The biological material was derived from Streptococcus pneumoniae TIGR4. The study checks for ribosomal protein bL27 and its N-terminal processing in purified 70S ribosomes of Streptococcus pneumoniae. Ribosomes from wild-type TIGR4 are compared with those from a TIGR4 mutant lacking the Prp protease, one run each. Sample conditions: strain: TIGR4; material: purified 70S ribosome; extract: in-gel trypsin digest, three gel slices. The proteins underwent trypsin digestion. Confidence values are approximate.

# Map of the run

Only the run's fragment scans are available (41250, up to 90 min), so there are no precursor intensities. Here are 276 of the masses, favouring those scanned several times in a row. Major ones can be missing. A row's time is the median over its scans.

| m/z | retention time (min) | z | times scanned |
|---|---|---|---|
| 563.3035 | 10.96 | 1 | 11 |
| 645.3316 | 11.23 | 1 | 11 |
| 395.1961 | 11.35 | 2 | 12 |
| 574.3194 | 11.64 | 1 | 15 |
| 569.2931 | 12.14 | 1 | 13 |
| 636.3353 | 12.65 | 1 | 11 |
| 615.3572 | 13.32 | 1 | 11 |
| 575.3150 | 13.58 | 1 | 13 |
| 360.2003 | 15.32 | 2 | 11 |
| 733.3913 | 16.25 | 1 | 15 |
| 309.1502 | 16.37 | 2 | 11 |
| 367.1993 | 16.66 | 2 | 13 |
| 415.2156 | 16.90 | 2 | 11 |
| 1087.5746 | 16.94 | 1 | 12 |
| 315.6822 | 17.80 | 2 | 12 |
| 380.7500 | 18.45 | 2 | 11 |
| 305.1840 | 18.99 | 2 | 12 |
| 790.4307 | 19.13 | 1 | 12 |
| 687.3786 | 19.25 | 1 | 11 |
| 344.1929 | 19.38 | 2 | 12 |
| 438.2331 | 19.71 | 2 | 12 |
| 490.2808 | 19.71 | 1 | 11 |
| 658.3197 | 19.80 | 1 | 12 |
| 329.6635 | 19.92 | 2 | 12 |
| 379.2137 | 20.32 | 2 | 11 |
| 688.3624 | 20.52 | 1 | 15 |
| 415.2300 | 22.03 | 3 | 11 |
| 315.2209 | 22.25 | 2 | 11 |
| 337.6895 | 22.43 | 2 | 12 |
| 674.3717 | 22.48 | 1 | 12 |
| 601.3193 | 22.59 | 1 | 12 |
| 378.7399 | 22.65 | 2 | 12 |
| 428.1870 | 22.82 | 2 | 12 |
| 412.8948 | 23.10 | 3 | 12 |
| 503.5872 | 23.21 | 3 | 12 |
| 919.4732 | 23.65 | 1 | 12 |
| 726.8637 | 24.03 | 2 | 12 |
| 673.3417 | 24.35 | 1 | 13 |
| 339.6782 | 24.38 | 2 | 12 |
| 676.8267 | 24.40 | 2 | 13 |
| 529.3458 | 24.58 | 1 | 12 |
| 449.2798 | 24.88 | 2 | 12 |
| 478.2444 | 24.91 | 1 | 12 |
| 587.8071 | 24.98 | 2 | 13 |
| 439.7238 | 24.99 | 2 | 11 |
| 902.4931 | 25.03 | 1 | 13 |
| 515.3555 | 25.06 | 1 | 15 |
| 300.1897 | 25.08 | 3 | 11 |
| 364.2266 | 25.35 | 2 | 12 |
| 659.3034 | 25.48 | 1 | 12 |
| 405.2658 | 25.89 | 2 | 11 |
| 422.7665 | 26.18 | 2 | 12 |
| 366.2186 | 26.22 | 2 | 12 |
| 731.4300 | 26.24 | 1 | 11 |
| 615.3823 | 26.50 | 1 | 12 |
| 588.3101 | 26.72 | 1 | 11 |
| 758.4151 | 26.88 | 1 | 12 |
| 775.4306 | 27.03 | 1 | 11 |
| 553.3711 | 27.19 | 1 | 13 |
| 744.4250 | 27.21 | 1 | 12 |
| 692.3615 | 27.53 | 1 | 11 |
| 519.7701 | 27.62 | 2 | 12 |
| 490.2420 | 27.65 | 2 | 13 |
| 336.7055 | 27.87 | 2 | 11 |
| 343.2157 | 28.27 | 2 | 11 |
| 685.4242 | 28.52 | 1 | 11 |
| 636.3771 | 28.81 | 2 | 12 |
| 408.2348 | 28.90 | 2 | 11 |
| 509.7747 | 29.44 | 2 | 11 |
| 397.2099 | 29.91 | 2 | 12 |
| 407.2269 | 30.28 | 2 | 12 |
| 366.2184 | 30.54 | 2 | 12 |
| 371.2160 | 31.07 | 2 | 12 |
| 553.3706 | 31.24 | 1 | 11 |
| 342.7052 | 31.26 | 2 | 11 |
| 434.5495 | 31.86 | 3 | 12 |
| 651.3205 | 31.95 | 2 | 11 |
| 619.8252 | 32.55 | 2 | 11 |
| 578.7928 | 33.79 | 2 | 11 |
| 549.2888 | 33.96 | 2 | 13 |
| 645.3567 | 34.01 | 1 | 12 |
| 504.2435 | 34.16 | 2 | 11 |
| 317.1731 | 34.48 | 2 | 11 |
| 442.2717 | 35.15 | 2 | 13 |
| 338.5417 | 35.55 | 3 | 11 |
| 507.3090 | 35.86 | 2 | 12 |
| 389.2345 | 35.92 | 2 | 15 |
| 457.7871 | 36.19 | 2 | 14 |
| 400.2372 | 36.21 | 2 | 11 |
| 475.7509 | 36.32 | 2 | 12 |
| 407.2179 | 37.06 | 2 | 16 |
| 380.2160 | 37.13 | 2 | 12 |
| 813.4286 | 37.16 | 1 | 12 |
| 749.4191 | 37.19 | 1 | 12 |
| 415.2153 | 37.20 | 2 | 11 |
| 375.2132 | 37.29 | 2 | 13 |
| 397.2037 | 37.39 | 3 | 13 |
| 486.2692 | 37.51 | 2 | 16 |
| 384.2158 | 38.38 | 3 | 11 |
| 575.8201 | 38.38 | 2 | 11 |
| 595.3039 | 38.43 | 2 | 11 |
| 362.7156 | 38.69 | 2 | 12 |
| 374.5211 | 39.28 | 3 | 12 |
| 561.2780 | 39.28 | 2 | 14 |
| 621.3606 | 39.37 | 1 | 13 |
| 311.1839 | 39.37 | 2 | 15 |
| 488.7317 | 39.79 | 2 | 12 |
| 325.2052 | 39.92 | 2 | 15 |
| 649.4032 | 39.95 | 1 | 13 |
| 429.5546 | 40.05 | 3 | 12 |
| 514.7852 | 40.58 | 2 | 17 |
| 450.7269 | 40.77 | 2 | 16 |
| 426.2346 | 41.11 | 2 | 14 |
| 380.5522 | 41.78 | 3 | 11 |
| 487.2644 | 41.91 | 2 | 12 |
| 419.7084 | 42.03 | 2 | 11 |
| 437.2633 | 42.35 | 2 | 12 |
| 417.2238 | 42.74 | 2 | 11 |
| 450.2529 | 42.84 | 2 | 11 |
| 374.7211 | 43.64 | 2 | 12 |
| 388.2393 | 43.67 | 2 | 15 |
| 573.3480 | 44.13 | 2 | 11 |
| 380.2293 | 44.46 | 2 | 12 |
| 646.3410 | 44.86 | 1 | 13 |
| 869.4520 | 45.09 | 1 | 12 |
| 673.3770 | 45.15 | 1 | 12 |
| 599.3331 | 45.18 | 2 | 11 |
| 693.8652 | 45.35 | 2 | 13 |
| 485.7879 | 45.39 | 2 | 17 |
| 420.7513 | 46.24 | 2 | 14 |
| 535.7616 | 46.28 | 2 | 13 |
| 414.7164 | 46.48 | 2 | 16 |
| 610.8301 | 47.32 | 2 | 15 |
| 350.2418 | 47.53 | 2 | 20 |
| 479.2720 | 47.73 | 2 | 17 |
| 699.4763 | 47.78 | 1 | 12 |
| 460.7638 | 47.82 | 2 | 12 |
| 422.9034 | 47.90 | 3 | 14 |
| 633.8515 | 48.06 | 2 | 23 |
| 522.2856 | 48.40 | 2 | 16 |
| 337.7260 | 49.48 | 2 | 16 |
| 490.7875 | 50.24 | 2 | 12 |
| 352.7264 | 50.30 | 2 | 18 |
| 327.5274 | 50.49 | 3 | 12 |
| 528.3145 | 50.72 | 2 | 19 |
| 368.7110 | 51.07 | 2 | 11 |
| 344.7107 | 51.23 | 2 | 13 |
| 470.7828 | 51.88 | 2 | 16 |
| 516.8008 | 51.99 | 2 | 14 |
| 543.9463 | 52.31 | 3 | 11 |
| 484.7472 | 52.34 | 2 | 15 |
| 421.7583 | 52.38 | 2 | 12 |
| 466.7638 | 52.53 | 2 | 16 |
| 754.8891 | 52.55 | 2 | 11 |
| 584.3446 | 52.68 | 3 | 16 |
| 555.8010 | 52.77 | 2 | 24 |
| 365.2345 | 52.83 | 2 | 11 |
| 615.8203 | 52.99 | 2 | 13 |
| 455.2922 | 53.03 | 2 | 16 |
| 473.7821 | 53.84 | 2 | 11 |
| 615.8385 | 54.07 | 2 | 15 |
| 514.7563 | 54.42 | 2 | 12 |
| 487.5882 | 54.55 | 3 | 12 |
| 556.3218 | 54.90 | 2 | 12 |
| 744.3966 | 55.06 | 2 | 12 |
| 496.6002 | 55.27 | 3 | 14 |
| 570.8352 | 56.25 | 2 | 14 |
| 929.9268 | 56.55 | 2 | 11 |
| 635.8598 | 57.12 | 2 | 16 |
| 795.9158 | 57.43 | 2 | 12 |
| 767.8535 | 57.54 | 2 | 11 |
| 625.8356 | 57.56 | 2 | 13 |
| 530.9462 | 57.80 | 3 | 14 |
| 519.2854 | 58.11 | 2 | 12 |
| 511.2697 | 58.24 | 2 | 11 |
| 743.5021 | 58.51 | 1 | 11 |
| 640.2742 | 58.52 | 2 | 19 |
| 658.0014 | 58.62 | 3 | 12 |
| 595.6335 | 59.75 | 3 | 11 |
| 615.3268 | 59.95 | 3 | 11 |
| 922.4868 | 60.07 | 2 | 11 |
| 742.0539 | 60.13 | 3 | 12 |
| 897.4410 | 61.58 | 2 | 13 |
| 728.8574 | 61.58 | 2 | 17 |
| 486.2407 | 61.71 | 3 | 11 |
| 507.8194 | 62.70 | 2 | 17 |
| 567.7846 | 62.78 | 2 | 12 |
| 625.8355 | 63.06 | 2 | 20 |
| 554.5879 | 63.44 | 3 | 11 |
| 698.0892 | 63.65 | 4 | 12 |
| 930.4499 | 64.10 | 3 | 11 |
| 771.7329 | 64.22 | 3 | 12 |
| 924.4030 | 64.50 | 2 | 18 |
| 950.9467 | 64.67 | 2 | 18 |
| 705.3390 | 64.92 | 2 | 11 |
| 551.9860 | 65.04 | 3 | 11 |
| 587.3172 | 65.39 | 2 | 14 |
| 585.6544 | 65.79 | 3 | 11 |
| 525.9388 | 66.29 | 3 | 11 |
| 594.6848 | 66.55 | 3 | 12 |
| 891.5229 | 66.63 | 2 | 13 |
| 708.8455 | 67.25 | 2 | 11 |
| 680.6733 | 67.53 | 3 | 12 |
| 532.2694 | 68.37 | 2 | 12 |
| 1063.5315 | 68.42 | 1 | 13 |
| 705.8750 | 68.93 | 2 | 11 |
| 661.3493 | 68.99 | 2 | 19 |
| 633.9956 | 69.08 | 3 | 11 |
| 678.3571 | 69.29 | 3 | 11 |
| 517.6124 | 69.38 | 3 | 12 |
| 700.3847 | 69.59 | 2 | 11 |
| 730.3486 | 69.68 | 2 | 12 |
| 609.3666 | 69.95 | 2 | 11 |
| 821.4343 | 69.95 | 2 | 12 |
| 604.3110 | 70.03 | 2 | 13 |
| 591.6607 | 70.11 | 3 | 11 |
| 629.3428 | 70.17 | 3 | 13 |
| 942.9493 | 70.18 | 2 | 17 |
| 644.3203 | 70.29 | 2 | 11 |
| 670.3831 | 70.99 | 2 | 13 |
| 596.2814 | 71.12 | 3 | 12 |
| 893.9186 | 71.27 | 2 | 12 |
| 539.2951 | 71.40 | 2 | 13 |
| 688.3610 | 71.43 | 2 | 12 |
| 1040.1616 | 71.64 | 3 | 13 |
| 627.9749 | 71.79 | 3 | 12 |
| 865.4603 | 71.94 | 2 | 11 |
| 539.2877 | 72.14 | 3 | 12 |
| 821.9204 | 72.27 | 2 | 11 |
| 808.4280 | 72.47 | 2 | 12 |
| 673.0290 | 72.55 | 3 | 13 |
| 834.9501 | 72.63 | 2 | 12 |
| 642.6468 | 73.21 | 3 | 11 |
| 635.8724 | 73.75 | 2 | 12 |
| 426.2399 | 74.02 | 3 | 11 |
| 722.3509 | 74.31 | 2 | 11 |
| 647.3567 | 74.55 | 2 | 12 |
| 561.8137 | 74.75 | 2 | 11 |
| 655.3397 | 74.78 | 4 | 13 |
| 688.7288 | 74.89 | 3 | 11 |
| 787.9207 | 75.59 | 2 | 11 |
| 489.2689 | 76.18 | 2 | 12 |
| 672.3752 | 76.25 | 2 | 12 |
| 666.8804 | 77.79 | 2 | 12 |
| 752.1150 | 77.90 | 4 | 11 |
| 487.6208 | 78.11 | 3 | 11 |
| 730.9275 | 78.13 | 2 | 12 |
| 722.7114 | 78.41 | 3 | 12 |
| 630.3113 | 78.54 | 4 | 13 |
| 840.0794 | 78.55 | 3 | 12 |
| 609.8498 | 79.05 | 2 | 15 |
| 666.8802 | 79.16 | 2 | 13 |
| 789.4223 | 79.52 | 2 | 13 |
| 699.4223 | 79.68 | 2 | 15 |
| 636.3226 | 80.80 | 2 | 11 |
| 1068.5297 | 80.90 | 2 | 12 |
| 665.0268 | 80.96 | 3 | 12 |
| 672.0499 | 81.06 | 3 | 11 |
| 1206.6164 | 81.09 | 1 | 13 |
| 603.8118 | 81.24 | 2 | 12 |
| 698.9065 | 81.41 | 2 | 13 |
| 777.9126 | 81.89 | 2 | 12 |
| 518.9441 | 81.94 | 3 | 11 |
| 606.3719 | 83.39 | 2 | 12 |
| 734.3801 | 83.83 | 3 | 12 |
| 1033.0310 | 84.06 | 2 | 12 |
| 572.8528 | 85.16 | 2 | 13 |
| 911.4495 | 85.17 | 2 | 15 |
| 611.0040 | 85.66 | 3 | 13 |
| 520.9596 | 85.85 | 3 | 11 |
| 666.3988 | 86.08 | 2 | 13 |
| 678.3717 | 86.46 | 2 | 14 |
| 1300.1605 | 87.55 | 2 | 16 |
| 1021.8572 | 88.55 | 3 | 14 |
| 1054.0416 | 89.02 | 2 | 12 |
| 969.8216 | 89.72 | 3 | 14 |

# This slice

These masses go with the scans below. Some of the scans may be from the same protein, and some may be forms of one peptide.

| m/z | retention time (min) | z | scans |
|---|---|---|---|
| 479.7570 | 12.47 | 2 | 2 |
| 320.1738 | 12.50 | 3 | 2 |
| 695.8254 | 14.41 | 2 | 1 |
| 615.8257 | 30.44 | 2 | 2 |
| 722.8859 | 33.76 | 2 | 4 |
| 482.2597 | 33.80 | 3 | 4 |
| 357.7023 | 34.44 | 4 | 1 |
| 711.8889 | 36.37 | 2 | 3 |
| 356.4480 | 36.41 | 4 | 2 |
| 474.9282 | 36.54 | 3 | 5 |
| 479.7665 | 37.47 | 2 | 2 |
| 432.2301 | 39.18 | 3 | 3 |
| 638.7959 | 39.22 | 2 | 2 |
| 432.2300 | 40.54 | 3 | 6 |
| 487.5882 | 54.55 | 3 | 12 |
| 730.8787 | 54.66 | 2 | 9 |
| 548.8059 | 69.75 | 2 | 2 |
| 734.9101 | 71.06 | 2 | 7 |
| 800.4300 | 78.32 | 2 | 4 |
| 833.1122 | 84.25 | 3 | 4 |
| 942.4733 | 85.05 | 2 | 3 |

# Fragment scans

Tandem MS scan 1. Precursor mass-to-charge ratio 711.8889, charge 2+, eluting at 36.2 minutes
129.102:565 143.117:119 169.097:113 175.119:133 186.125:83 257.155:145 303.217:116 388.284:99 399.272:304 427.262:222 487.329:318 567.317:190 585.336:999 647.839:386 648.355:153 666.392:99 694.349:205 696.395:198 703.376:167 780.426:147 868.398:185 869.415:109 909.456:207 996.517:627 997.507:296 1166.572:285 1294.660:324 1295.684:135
Rank 1: KGAGISENYTVRK - very strong
Peaks accounted for: 129.102 = y1-H2O, 169.097 = b2-NH3, 186.125 = b2, 303.217 = y2, 399.272 = a5, 427.262 = b5, 647.839 = y12++, 666.392 = y5, 703.376 = prec-NH3++, 780.426 = y6, 996.517 = y8, 1294.660 = y12

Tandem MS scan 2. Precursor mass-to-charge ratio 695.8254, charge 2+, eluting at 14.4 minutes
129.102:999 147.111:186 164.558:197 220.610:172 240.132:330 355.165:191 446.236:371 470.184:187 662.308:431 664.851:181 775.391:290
Rank 1: EKDDQLSEGNQK - strong
Peaks accounted for: 129.102 = y1-H2O, 147.111 = y1, 240.132 = b2-H2O, 355.165 = b3-H2O, 446.236 = y4, 470.184 = b4-H2O, 662.308 = y6, 775.391 = y7

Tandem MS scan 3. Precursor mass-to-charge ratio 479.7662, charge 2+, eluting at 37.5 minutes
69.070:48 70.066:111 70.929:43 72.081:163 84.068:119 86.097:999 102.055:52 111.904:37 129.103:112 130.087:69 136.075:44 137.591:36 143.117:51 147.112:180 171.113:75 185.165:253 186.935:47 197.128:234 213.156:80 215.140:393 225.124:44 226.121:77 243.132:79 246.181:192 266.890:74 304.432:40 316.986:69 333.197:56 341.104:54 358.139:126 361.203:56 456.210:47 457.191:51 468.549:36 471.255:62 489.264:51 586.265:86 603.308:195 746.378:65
Rank 1: ELINQDVK - very strong
Peaks accounted for: 72.081 = V immonium, 86.097 = L/I immonium, 102.055 = a1, 129.103 = y1-H2O, 130.087 = y1-NH3, 147.112 = y1, 215.140 = a2, 225.124 = b2-H2O, 243.132 = b2, 246.181 = y2, 361.203 = y3, 471.255 = prec-NH3++, 489.264 = y4, 603.308 = y5

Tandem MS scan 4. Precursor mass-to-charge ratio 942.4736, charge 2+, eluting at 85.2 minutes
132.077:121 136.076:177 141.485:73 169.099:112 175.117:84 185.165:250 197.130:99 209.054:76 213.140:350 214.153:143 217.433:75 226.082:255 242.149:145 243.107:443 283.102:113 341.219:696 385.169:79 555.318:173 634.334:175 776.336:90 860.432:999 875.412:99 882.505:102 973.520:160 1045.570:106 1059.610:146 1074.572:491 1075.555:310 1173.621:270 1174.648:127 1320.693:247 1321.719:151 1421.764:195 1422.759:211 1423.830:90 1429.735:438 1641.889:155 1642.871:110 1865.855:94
Rank 1: NQGYTFVTIPEMLNTR - very strong
Peaks accounted for: 136.076 = Y immonium, 175.117 = y1, 226.082 = b2-NH3, 243.107 = b2, 283.102 = b3-NH3, 634.334 = y5, 860.432 = y7, 973.520 = y8, 1074.572 = y9, 1173.621 = y10, 1320.693 = y11, 1421.764 = y12, 1422.759 = y12 isotope
Probably co-isolated: VLQIPDATYEVVHSLAK, charge 2, m/z 942.02; its peaks: 341.219 = b3, 882.505 = y8, 1045.570 = y9, 1429.735 = y13

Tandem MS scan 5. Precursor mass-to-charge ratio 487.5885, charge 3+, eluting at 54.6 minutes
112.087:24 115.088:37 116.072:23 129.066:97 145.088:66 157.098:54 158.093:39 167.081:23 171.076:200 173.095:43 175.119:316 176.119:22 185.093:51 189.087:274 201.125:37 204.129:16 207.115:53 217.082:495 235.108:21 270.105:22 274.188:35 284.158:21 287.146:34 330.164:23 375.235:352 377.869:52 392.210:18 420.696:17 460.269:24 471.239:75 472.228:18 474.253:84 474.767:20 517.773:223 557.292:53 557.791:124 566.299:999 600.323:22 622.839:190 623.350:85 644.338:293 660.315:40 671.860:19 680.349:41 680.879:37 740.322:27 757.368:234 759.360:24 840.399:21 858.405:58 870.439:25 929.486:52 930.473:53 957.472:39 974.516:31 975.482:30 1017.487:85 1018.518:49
Rank 1: TDIPSFRPGDTVR - very strong
Peaks accounted for: 112.087 = R-NH3 immonium, 157.098 = internal-PS-CO, 158.093 = y1-NH3, 167.081 = internal-PS-H2O, 175.119 = y1, 185.093 = internal-PS, 189.087 = a2, 201.125 = internal-TV, 207.115 = internal-SF-CO, 217.082 = b2, 235.108 = internal-SF, 274.188 = y2, 330.164 = b3, 375.235 = y3, 377.869 = y10+++, 392.210 = y7-NH3++, 474.253 = y8++, 517.773 = y9++, 557.292 = y10-H2O++, 557.791 = y10-NH3++, 566.299 = y10++, 622.839 = y11++, 644.338 = y6, 680.349 = y12++, 929.486 = y8-H2O, 930.473 = y8-NH3

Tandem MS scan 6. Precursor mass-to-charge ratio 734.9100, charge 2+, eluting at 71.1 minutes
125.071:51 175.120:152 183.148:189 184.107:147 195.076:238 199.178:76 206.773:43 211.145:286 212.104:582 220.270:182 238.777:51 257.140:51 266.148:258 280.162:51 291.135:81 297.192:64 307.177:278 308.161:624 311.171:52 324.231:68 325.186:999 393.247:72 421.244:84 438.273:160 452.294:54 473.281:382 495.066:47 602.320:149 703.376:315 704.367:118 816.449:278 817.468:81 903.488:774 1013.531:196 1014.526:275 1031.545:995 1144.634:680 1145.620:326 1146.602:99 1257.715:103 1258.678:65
Rank 1: NPLIQSLTEGQLR - very strong
Peaks accounted for: 175.120 = y1, 183.148 = internal-PL-CO, 184.107 = a2, 195.076 = b2-NH3, 211.145 = internal-PL, 212.104 = b2, 297.192 = a3, 307.177 = b3-H2O, 308.161 = b3-NH3, 325.186 = b3, 421.244 = b4-NH3, 438.273 = b4, 473.281 = y4, 602.320 = y5, 703.376 = y6, 816.449 = y7, 903.488 = y8, 1013.531 = y9-H2O, 1014.526 = y9-NH3, 1031.545 = y9, 1144.634 = y10, 1257.715 = y11

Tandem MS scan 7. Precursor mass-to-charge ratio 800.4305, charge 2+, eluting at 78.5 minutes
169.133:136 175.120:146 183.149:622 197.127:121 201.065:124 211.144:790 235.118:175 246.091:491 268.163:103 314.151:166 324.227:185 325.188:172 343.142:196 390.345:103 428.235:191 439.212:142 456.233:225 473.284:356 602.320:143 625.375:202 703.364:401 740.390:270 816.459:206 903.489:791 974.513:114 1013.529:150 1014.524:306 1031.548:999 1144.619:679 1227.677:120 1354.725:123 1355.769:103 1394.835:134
Against scan 6, the neutral mass is about 131.04 Da heavier. Shared peaks include that scan's y1, y4, y5, y6, y7, y8, y9 and y10. Moved by the same mass: scan 6's b2 to 343.142 (b3 here), b3 to 456.233 (b4 here).
Rank 1: MNPLIQSLTEGQLR - very strong
Peaks accounted for: 175.120 = y1, 183.149 = internal-PL-CO, 211.144 = internal-PL, 246.091 = b2, 324.227 = internal-PLI, 325.188 = internal-NPL, 343.142 = b3, 428.235 = a4, 456.233 = b4, 473.284 = y4, 602.320 = y5, 703.364 = y6, 816.459 = y7, 903.489 = y8, 1013.529 = y9-H2O, 1014.524 = y9-NH3, 1031.548 = y9, 1144.619 = y10

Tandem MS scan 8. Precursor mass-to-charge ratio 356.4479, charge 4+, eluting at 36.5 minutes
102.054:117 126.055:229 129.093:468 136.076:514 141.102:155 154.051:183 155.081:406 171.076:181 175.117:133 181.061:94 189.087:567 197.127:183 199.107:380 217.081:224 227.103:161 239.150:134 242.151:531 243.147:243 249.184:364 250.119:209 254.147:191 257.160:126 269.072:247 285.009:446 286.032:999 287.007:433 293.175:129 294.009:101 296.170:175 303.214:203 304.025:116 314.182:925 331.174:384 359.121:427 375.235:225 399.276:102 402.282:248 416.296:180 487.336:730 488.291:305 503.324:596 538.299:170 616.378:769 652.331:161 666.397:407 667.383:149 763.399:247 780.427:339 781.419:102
The same neutral mass as scan 1, in a different charge state and at about the same time. Shared peaks include scan 1's y2, y5 and y6.
Rank 1: KGAGISENYTVRK - very strong
Peaks accounted for: 102.054 = E immonium, 136.076 = Y immonium, 239.150 = b3-H2O, 242.151 = internal-AGI, 257.160 = b3, 296.170 = b4-H2O, 303.214 = y2, 314.182 = b4, 402.282 = y3, 503.324 = y4, 666.397 = y5, 763.399 = y6-NH3, 780.427 = y6

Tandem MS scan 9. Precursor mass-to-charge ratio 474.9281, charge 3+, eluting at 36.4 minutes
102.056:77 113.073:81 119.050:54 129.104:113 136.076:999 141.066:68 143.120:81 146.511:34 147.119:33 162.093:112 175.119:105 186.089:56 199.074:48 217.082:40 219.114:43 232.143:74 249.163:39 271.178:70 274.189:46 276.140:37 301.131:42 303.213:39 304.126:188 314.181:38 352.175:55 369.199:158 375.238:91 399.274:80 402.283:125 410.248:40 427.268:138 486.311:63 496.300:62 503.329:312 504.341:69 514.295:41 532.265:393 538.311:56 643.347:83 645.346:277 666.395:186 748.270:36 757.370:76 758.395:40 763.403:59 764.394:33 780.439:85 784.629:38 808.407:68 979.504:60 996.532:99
Same neutral mass as scan 8, at another charge and at about the same time. Recurring here: scan 8's b4, y2, y3, y4, y5 and y6.
Rank 1: KGAGISENYTVRK - very strong
Peaks accounted for: 102.056 = E immonium, 129.104 = y1-H2O, 136.076 = Y immonium, 186.089 = internal-GAG, 217.082 = internal-SE, 303.213 = y2, 314.181 = b4, 399.274 = a5, 402.283 = y3, 427.268 = b5, 486.311 = y4-NH3, 503.329 = y4, 514.295 = b6, 643.347 = b7, 666.395 = y5, 757.370 = b8, 763.403 = y6-NH3, 780.439 = y6

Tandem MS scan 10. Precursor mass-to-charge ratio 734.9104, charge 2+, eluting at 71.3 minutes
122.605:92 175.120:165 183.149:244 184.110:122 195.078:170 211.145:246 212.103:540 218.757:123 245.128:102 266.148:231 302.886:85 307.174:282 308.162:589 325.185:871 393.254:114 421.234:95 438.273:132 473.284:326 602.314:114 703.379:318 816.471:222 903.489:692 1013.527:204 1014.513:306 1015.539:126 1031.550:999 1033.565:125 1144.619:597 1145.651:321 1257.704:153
Same precursor as scan 6 and at about the same time. Recurring here: scan 6's y1, y4, y5, y6, y8, y9, y10 and y11.
Rank 1: NPLIQSLTEGQLR - very strong
Peaks accounted for: 175.120 = y1, 183.149 = internal-PL-CO, 184.110 = a2, 195.078 = b2-NH3, 211.145 = internal-PL, 212.103 = b2, 307.174 = b3-H2O, 308.162 = b3-NH3, 325.185 = b3, 438.273 = b4, 473.284 = y4, 602.314 = y5, 703.379 = y6, 816.471 = y7, 903.489 = y8, 1013.527 = y9-H2O, 1014.513 = y9-NH3, 1031.550 = y9, 1144.619 = y10, 1257.704 = y11

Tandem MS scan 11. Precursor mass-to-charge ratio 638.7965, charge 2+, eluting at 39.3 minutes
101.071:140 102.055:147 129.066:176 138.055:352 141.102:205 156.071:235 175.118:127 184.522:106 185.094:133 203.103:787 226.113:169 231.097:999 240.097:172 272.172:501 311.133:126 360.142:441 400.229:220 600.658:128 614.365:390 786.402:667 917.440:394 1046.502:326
Rank 1: TEEMGDTIQPR - very strong
Peaks accounted for: 101.071 = Q immonium, 102.055 = E immonium, 175.118 = y1, 203.103 = a2, 231.097 = b2, 272.172 = y2, 360.142 = b3, 400.229 = y3, 614.365 = y5, 786.402 = y7, 917.440 = y8, 1046.502 = y9

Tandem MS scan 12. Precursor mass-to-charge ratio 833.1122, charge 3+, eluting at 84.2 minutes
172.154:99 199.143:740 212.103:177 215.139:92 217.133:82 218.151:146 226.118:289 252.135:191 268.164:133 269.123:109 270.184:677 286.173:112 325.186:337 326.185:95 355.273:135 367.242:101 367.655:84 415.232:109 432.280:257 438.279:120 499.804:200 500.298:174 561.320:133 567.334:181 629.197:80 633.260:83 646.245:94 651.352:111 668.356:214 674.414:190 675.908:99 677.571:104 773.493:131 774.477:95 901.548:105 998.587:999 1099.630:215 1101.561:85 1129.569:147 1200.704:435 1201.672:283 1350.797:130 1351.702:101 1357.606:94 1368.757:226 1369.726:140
Rank 1: VVALTFDDGPNPATTPQVLETLAK - strong
Peaks accounted for: 199.143 = b2, 212.103 = internal-PN, 215.139 = internal-LT, 218.151 = y2, 226.118 = internal-PQ, 269.123 = internal-GPN, 270.184 = b3, 325.186 = internal-PQV, 432.280 = y4, 499.804 = y9++, 561.320 = y5, 674.414 = y6, 901.548 = y8, 998.587 = y9, 1099.630 = y10, 1101.561 = a11, 1129.569 = b11, 1200.704 = y11, 1368.757 = y13

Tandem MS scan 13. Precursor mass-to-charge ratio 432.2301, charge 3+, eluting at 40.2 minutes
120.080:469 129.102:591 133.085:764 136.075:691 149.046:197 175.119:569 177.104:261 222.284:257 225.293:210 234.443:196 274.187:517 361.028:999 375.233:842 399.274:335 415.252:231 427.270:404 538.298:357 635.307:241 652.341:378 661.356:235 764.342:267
Compared with scan 9, this peptide measures about 128.09 Da lighter. Shared peaks include that scan's b5. Moved by the same mass: that scan's y2 to 175.119 (y1 here), y3 to 274.187 (y2 here), y4 to 375.233 (y3 here), y5 to 538.298 (y4 here), y6 to 652.341 (y5 here).
Rank 1: KGAGISENYTVR - very strong
Peaks accounted for: 120.080 = b3-H2O++, 136.075 = Y immonium, 175.119 = y1, 274.187 = y2, 375.233 = y3, 399.274 = a5, 427.270 = b5, 538.298 = y4, 652.341 = y5

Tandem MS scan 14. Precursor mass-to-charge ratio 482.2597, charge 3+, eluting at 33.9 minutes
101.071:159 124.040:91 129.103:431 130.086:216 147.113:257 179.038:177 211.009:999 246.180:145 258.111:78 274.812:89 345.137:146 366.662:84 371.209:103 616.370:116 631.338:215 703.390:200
Rank 1: KIEQDQSEQIVK - strong
Peaks accounted for: 101.071 = Q immonium, 129.103 = y1-H2O, 130.086 = y1-NH3, 147.113 = y1, 246.180 = y2, 616.370 = y5, 703.390 = y6

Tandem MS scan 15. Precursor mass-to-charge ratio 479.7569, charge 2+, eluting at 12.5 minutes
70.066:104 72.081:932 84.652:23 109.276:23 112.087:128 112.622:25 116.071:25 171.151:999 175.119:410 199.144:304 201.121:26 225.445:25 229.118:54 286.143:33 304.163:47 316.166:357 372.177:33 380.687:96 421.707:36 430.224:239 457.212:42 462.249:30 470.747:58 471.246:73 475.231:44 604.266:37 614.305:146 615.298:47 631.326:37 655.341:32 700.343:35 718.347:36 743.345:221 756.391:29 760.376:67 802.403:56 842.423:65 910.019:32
Rank 1: VVEGNRER - very strong
Peaks accounted for: 72.081 = V immonium, 112.087 = R-NH3 immonium, 171.151 = a2, 175.119 = y1, 199.144 = b2, 229.118 = internal-VE, 304.163 = y2, 316.166 = y5++, 372.177 = y6-NH3++, 380.687 = y6++, 421.707 = y7-NH3++, 430.224 = y7++, 457.212 = internal-EGNR, 470.747 = prec-H2O++, 471.246 = prec-NH3++, 614.305 = y5-NH3, 631.326 = y5, 743.345 = y6-NH3, 760.376 = y6

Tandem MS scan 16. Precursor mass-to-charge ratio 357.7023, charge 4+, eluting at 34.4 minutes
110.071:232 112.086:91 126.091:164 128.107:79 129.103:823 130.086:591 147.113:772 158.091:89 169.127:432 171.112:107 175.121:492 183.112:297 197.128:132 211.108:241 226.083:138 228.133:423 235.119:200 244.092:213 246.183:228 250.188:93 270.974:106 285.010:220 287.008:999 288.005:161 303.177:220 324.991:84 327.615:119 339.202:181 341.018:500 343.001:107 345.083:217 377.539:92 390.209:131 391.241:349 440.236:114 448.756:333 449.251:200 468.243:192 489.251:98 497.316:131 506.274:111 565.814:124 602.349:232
Rank 1: no reliable match

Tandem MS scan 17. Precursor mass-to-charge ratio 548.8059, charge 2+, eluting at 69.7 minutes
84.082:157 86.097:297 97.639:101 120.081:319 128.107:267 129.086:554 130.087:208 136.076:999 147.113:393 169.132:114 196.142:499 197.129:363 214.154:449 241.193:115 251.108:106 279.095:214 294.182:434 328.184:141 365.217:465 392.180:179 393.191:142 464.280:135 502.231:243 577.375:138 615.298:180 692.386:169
Rank 1: QIYDLVAFK - very strong
Peaks accounted for: 84.082 = K-NH3 immonium, 86.097 = L/I immonium, 120.081 = F immonium, 130.087 = y1-NH3, 136.076 = Y immonium, 147.113 = y1, 214.154 = a2, 279.095 = internal-YD, 294.182 = y2, 328.184 = internal-DLV, 365.217 = y3, 392.180 = internal-IYD, 464.280 = y4, 502.231 = b4-H2O, 577.375 = y5, 692.386 = y6

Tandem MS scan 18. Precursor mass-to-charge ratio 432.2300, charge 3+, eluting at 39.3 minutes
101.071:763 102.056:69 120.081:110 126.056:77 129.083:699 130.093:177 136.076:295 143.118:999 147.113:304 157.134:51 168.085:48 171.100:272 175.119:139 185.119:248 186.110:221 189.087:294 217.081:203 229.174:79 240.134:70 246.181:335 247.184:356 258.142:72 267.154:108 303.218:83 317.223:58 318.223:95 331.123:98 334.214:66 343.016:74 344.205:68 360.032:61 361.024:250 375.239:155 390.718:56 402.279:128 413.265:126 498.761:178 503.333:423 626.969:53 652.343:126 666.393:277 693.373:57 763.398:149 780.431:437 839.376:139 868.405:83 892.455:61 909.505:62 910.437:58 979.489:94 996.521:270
Compared with scan 9, this peptide measures about 128.09 Da lighter. The peaks in common include that scan's y2, y3, y4, y5 and y6.
Rank 1: GAGISENYTVRK - very strong
Peaks accounted for: 101.071 = a2, 102.056 = E immonium, 136.076 = Y immonium, 147.113 = y1, 303.218 = y2, 331.123 = internal-SEN, 390.718 = y6++, 402.279 = y3, 498.761 = y8++, 503.333 = y4, 666.393 = y5, 763.398 = y6-NH3, 780.431 = y6, 892.455 = y7-NH3, 979.489 = y8-NH3, 996.521 = y8

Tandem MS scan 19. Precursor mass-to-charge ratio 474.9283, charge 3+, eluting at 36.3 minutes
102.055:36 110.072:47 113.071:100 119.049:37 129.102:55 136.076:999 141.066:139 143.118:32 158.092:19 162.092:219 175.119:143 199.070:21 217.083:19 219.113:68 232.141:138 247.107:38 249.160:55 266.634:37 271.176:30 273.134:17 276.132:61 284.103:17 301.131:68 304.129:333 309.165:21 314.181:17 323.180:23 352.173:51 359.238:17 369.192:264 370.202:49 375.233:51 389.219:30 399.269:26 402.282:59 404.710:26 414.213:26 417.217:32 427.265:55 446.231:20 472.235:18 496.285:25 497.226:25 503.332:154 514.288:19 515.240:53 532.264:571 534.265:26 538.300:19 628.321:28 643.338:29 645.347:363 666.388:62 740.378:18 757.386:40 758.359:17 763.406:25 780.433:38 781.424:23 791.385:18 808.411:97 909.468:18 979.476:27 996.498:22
The same neutral mass as scan 1, at another charge and at about the same time. The peaks in common include that scan's b5, y5, y6 and y8.
Rank 1: KGAGISENYTVRK - very strong
Peaks accounted for: 102.055 = E immonium, 129.102 = y1-H2O, 136.076 = Y immonium, 314.181 = b4, 399.269 = a5, 402.282 = y3, 427.265 = b5, 446.231 = y7-H2O++, 496.285 = b6-H2O, 503.332 = y4, 643.338 = b7, 666.388 = y5, 757.386 = b8, 763.406 = y6-NH3, 780.433 = y6, 909.468 = y7, 979.476 = y8-NH3, 996.498 = y8

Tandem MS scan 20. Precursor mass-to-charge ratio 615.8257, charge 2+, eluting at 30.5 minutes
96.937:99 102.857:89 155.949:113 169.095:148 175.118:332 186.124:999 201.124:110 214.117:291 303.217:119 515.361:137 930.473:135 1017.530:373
Rank 1: NVSGNEDLVKR - strong
Peaks accounted for: 175.118 = y1, 186.124 = a2, 214.117 = b2, 303.217 = y2, 515.361 = y4, 1017.530 = y9

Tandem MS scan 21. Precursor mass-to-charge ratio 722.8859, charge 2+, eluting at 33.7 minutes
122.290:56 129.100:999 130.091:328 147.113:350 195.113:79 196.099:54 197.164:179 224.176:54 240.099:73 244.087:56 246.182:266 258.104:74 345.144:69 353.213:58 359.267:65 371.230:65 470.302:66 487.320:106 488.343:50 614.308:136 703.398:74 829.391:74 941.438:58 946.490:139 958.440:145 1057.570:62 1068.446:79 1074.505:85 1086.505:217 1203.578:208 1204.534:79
Same neutral mass as scan 14, in a different charge state and at about the same time. The peaks in common include scan 14's y1, y2 and y6.
Rank 1: KIEQDQSEQIVK - very strong
Peaks accounted for: 147.113 = y1, 224.176 = b2-H2O, 246.182 = y2, 353.213 = b3-H2O, 359.267 = y3, 371.230 = b3, 470.302 = y4-NH3, 487.320 = y4, 614.308 = b5, 703.398 = y6, 829.391 = b7, 941.438 = b8-NH3, 946.490 = y8, 958.440 = b8, 1086.505 = b9, 1203.578 = y10

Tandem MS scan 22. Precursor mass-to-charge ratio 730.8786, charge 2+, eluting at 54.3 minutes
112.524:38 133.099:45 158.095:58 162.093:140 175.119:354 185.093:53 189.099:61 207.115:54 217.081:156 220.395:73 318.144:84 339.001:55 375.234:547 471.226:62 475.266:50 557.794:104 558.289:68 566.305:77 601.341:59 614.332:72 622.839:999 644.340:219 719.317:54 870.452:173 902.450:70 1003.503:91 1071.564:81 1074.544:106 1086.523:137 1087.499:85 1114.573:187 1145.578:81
Same neutral mass as scan 5, in a different charge state and at about the same time. The peaks in common include that scan's b2, y1, y3, y6, y10++ and y11++.
Rank 1: TDIPSFRPGDTVR - strong
Peaks accounted for: 158.095 = y1-NH3, 175.119 = y1, 185.093 = internal-PS, 217.081 = b2, 375.234 = y3, 557.794 = y10-NH3++, 566.305 = y10++, 614.332 = y11-NH3++, 622.839 = y11++, 644.340 = y6, 1086.523 = b10, 1114.573 = y10-NH3

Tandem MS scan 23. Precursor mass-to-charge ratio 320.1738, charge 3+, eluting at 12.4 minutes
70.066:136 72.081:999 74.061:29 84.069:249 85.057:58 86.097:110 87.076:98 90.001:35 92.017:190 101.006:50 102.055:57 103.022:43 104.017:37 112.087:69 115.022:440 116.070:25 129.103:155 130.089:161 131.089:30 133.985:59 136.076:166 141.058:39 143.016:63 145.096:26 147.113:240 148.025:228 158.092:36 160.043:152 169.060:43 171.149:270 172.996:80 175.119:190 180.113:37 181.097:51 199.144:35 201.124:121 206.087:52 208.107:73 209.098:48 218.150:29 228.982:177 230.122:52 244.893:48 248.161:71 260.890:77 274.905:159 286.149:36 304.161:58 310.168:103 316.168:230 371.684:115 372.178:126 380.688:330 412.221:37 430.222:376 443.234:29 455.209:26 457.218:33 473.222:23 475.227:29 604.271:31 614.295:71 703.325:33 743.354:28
The same neutral mass as scan 15, in a different charge state and at about the same time. The peaks in common include scan 15's b2, y1, y2, y5++, y6++ and y7++.
Rank 1: VVEGNRER - very strong
Peaks accounted for: 72.081 = V immonium, 102.055 = E immonium, 112.087 = R-NH3 immonium, 158.092 = y1-NH3, 171.149 = a2, 175.119 = y1, 199.144 = b2, 286.149 = y2-H2O, 304.161 = y2, 316.168 = y5++, 371.684 = y6-H2O++, 372.178 = y6-NH3++, 380.688 = y6++, 430.222 = y7++, 443.234 = y3-NH3, 457.218 = internal-EGNR, 614.295 = y5-NH3

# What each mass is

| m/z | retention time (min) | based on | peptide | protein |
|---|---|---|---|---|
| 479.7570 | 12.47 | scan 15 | VVEGNRER | rplS |
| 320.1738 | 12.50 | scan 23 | VVEGNRER | rplS |
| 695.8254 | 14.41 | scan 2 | EKDDQLSEGNQK | pgdA |
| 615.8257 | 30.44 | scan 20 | NVSGNEDLVKR | pgdA |
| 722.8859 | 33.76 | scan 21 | KIEQDQSEQIVK | pgdA |
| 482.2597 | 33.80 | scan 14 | KIEQDQSEQIVK | pgdA |
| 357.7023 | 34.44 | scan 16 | no label | - |
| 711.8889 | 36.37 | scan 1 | KGAGISENYTVRK | rplS |
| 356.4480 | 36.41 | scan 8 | KGAGISENYTVRK | rplS |
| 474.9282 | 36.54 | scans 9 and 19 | KGAGISENYTVRK | rplS |
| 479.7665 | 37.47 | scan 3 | ELINQDVK | pgdA |
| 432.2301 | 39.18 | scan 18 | GAGISENYTVRK | rplS |
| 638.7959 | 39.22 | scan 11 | TEEMGDTIQPR | fibA |
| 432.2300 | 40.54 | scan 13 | KGAGISENYTVR | rplS |
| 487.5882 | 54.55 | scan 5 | TDIPSFRPGDTVR | rplS |
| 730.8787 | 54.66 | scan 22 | TDIPSFRPGDTVR | rplS |
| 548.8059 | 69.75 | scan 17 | QIYDLVAFK | pgdA |
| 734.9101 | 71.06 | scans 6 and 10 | NPLIQSLTEGQLR | rplS |
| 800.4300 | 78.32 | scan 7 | MNPLIQSLTEGQLR | rplS |
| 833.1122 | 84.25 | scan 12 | VVALTFDDGPNPATTPQVLETLAK | pgdA |
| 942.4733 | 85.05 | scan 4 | NQGYTFVTIPEMLNTR | pgdA |

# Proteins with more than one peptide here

- Scans 1, 5, 6, 7, 8, 9, 10, 13, 15, 18, 19, 22 and 23: 7 peptides of Large ribosomal subunit protein bL19 (rplS, Q97QC6). These scans cover residues 1-27, 32-39 and 51-63 of its 115 residues.
- Scans 2, 3, 4, 12, 14, 17, 20 and 21: 7 peptides of Peptidoglycan-N-acetylglucosamine deacetylase (pgdA, Q8DP63). These scans cover residues 56-67, 94-101, 133-141, 190-201, 269-292, 305-315 and 436-451 of its 463 residues.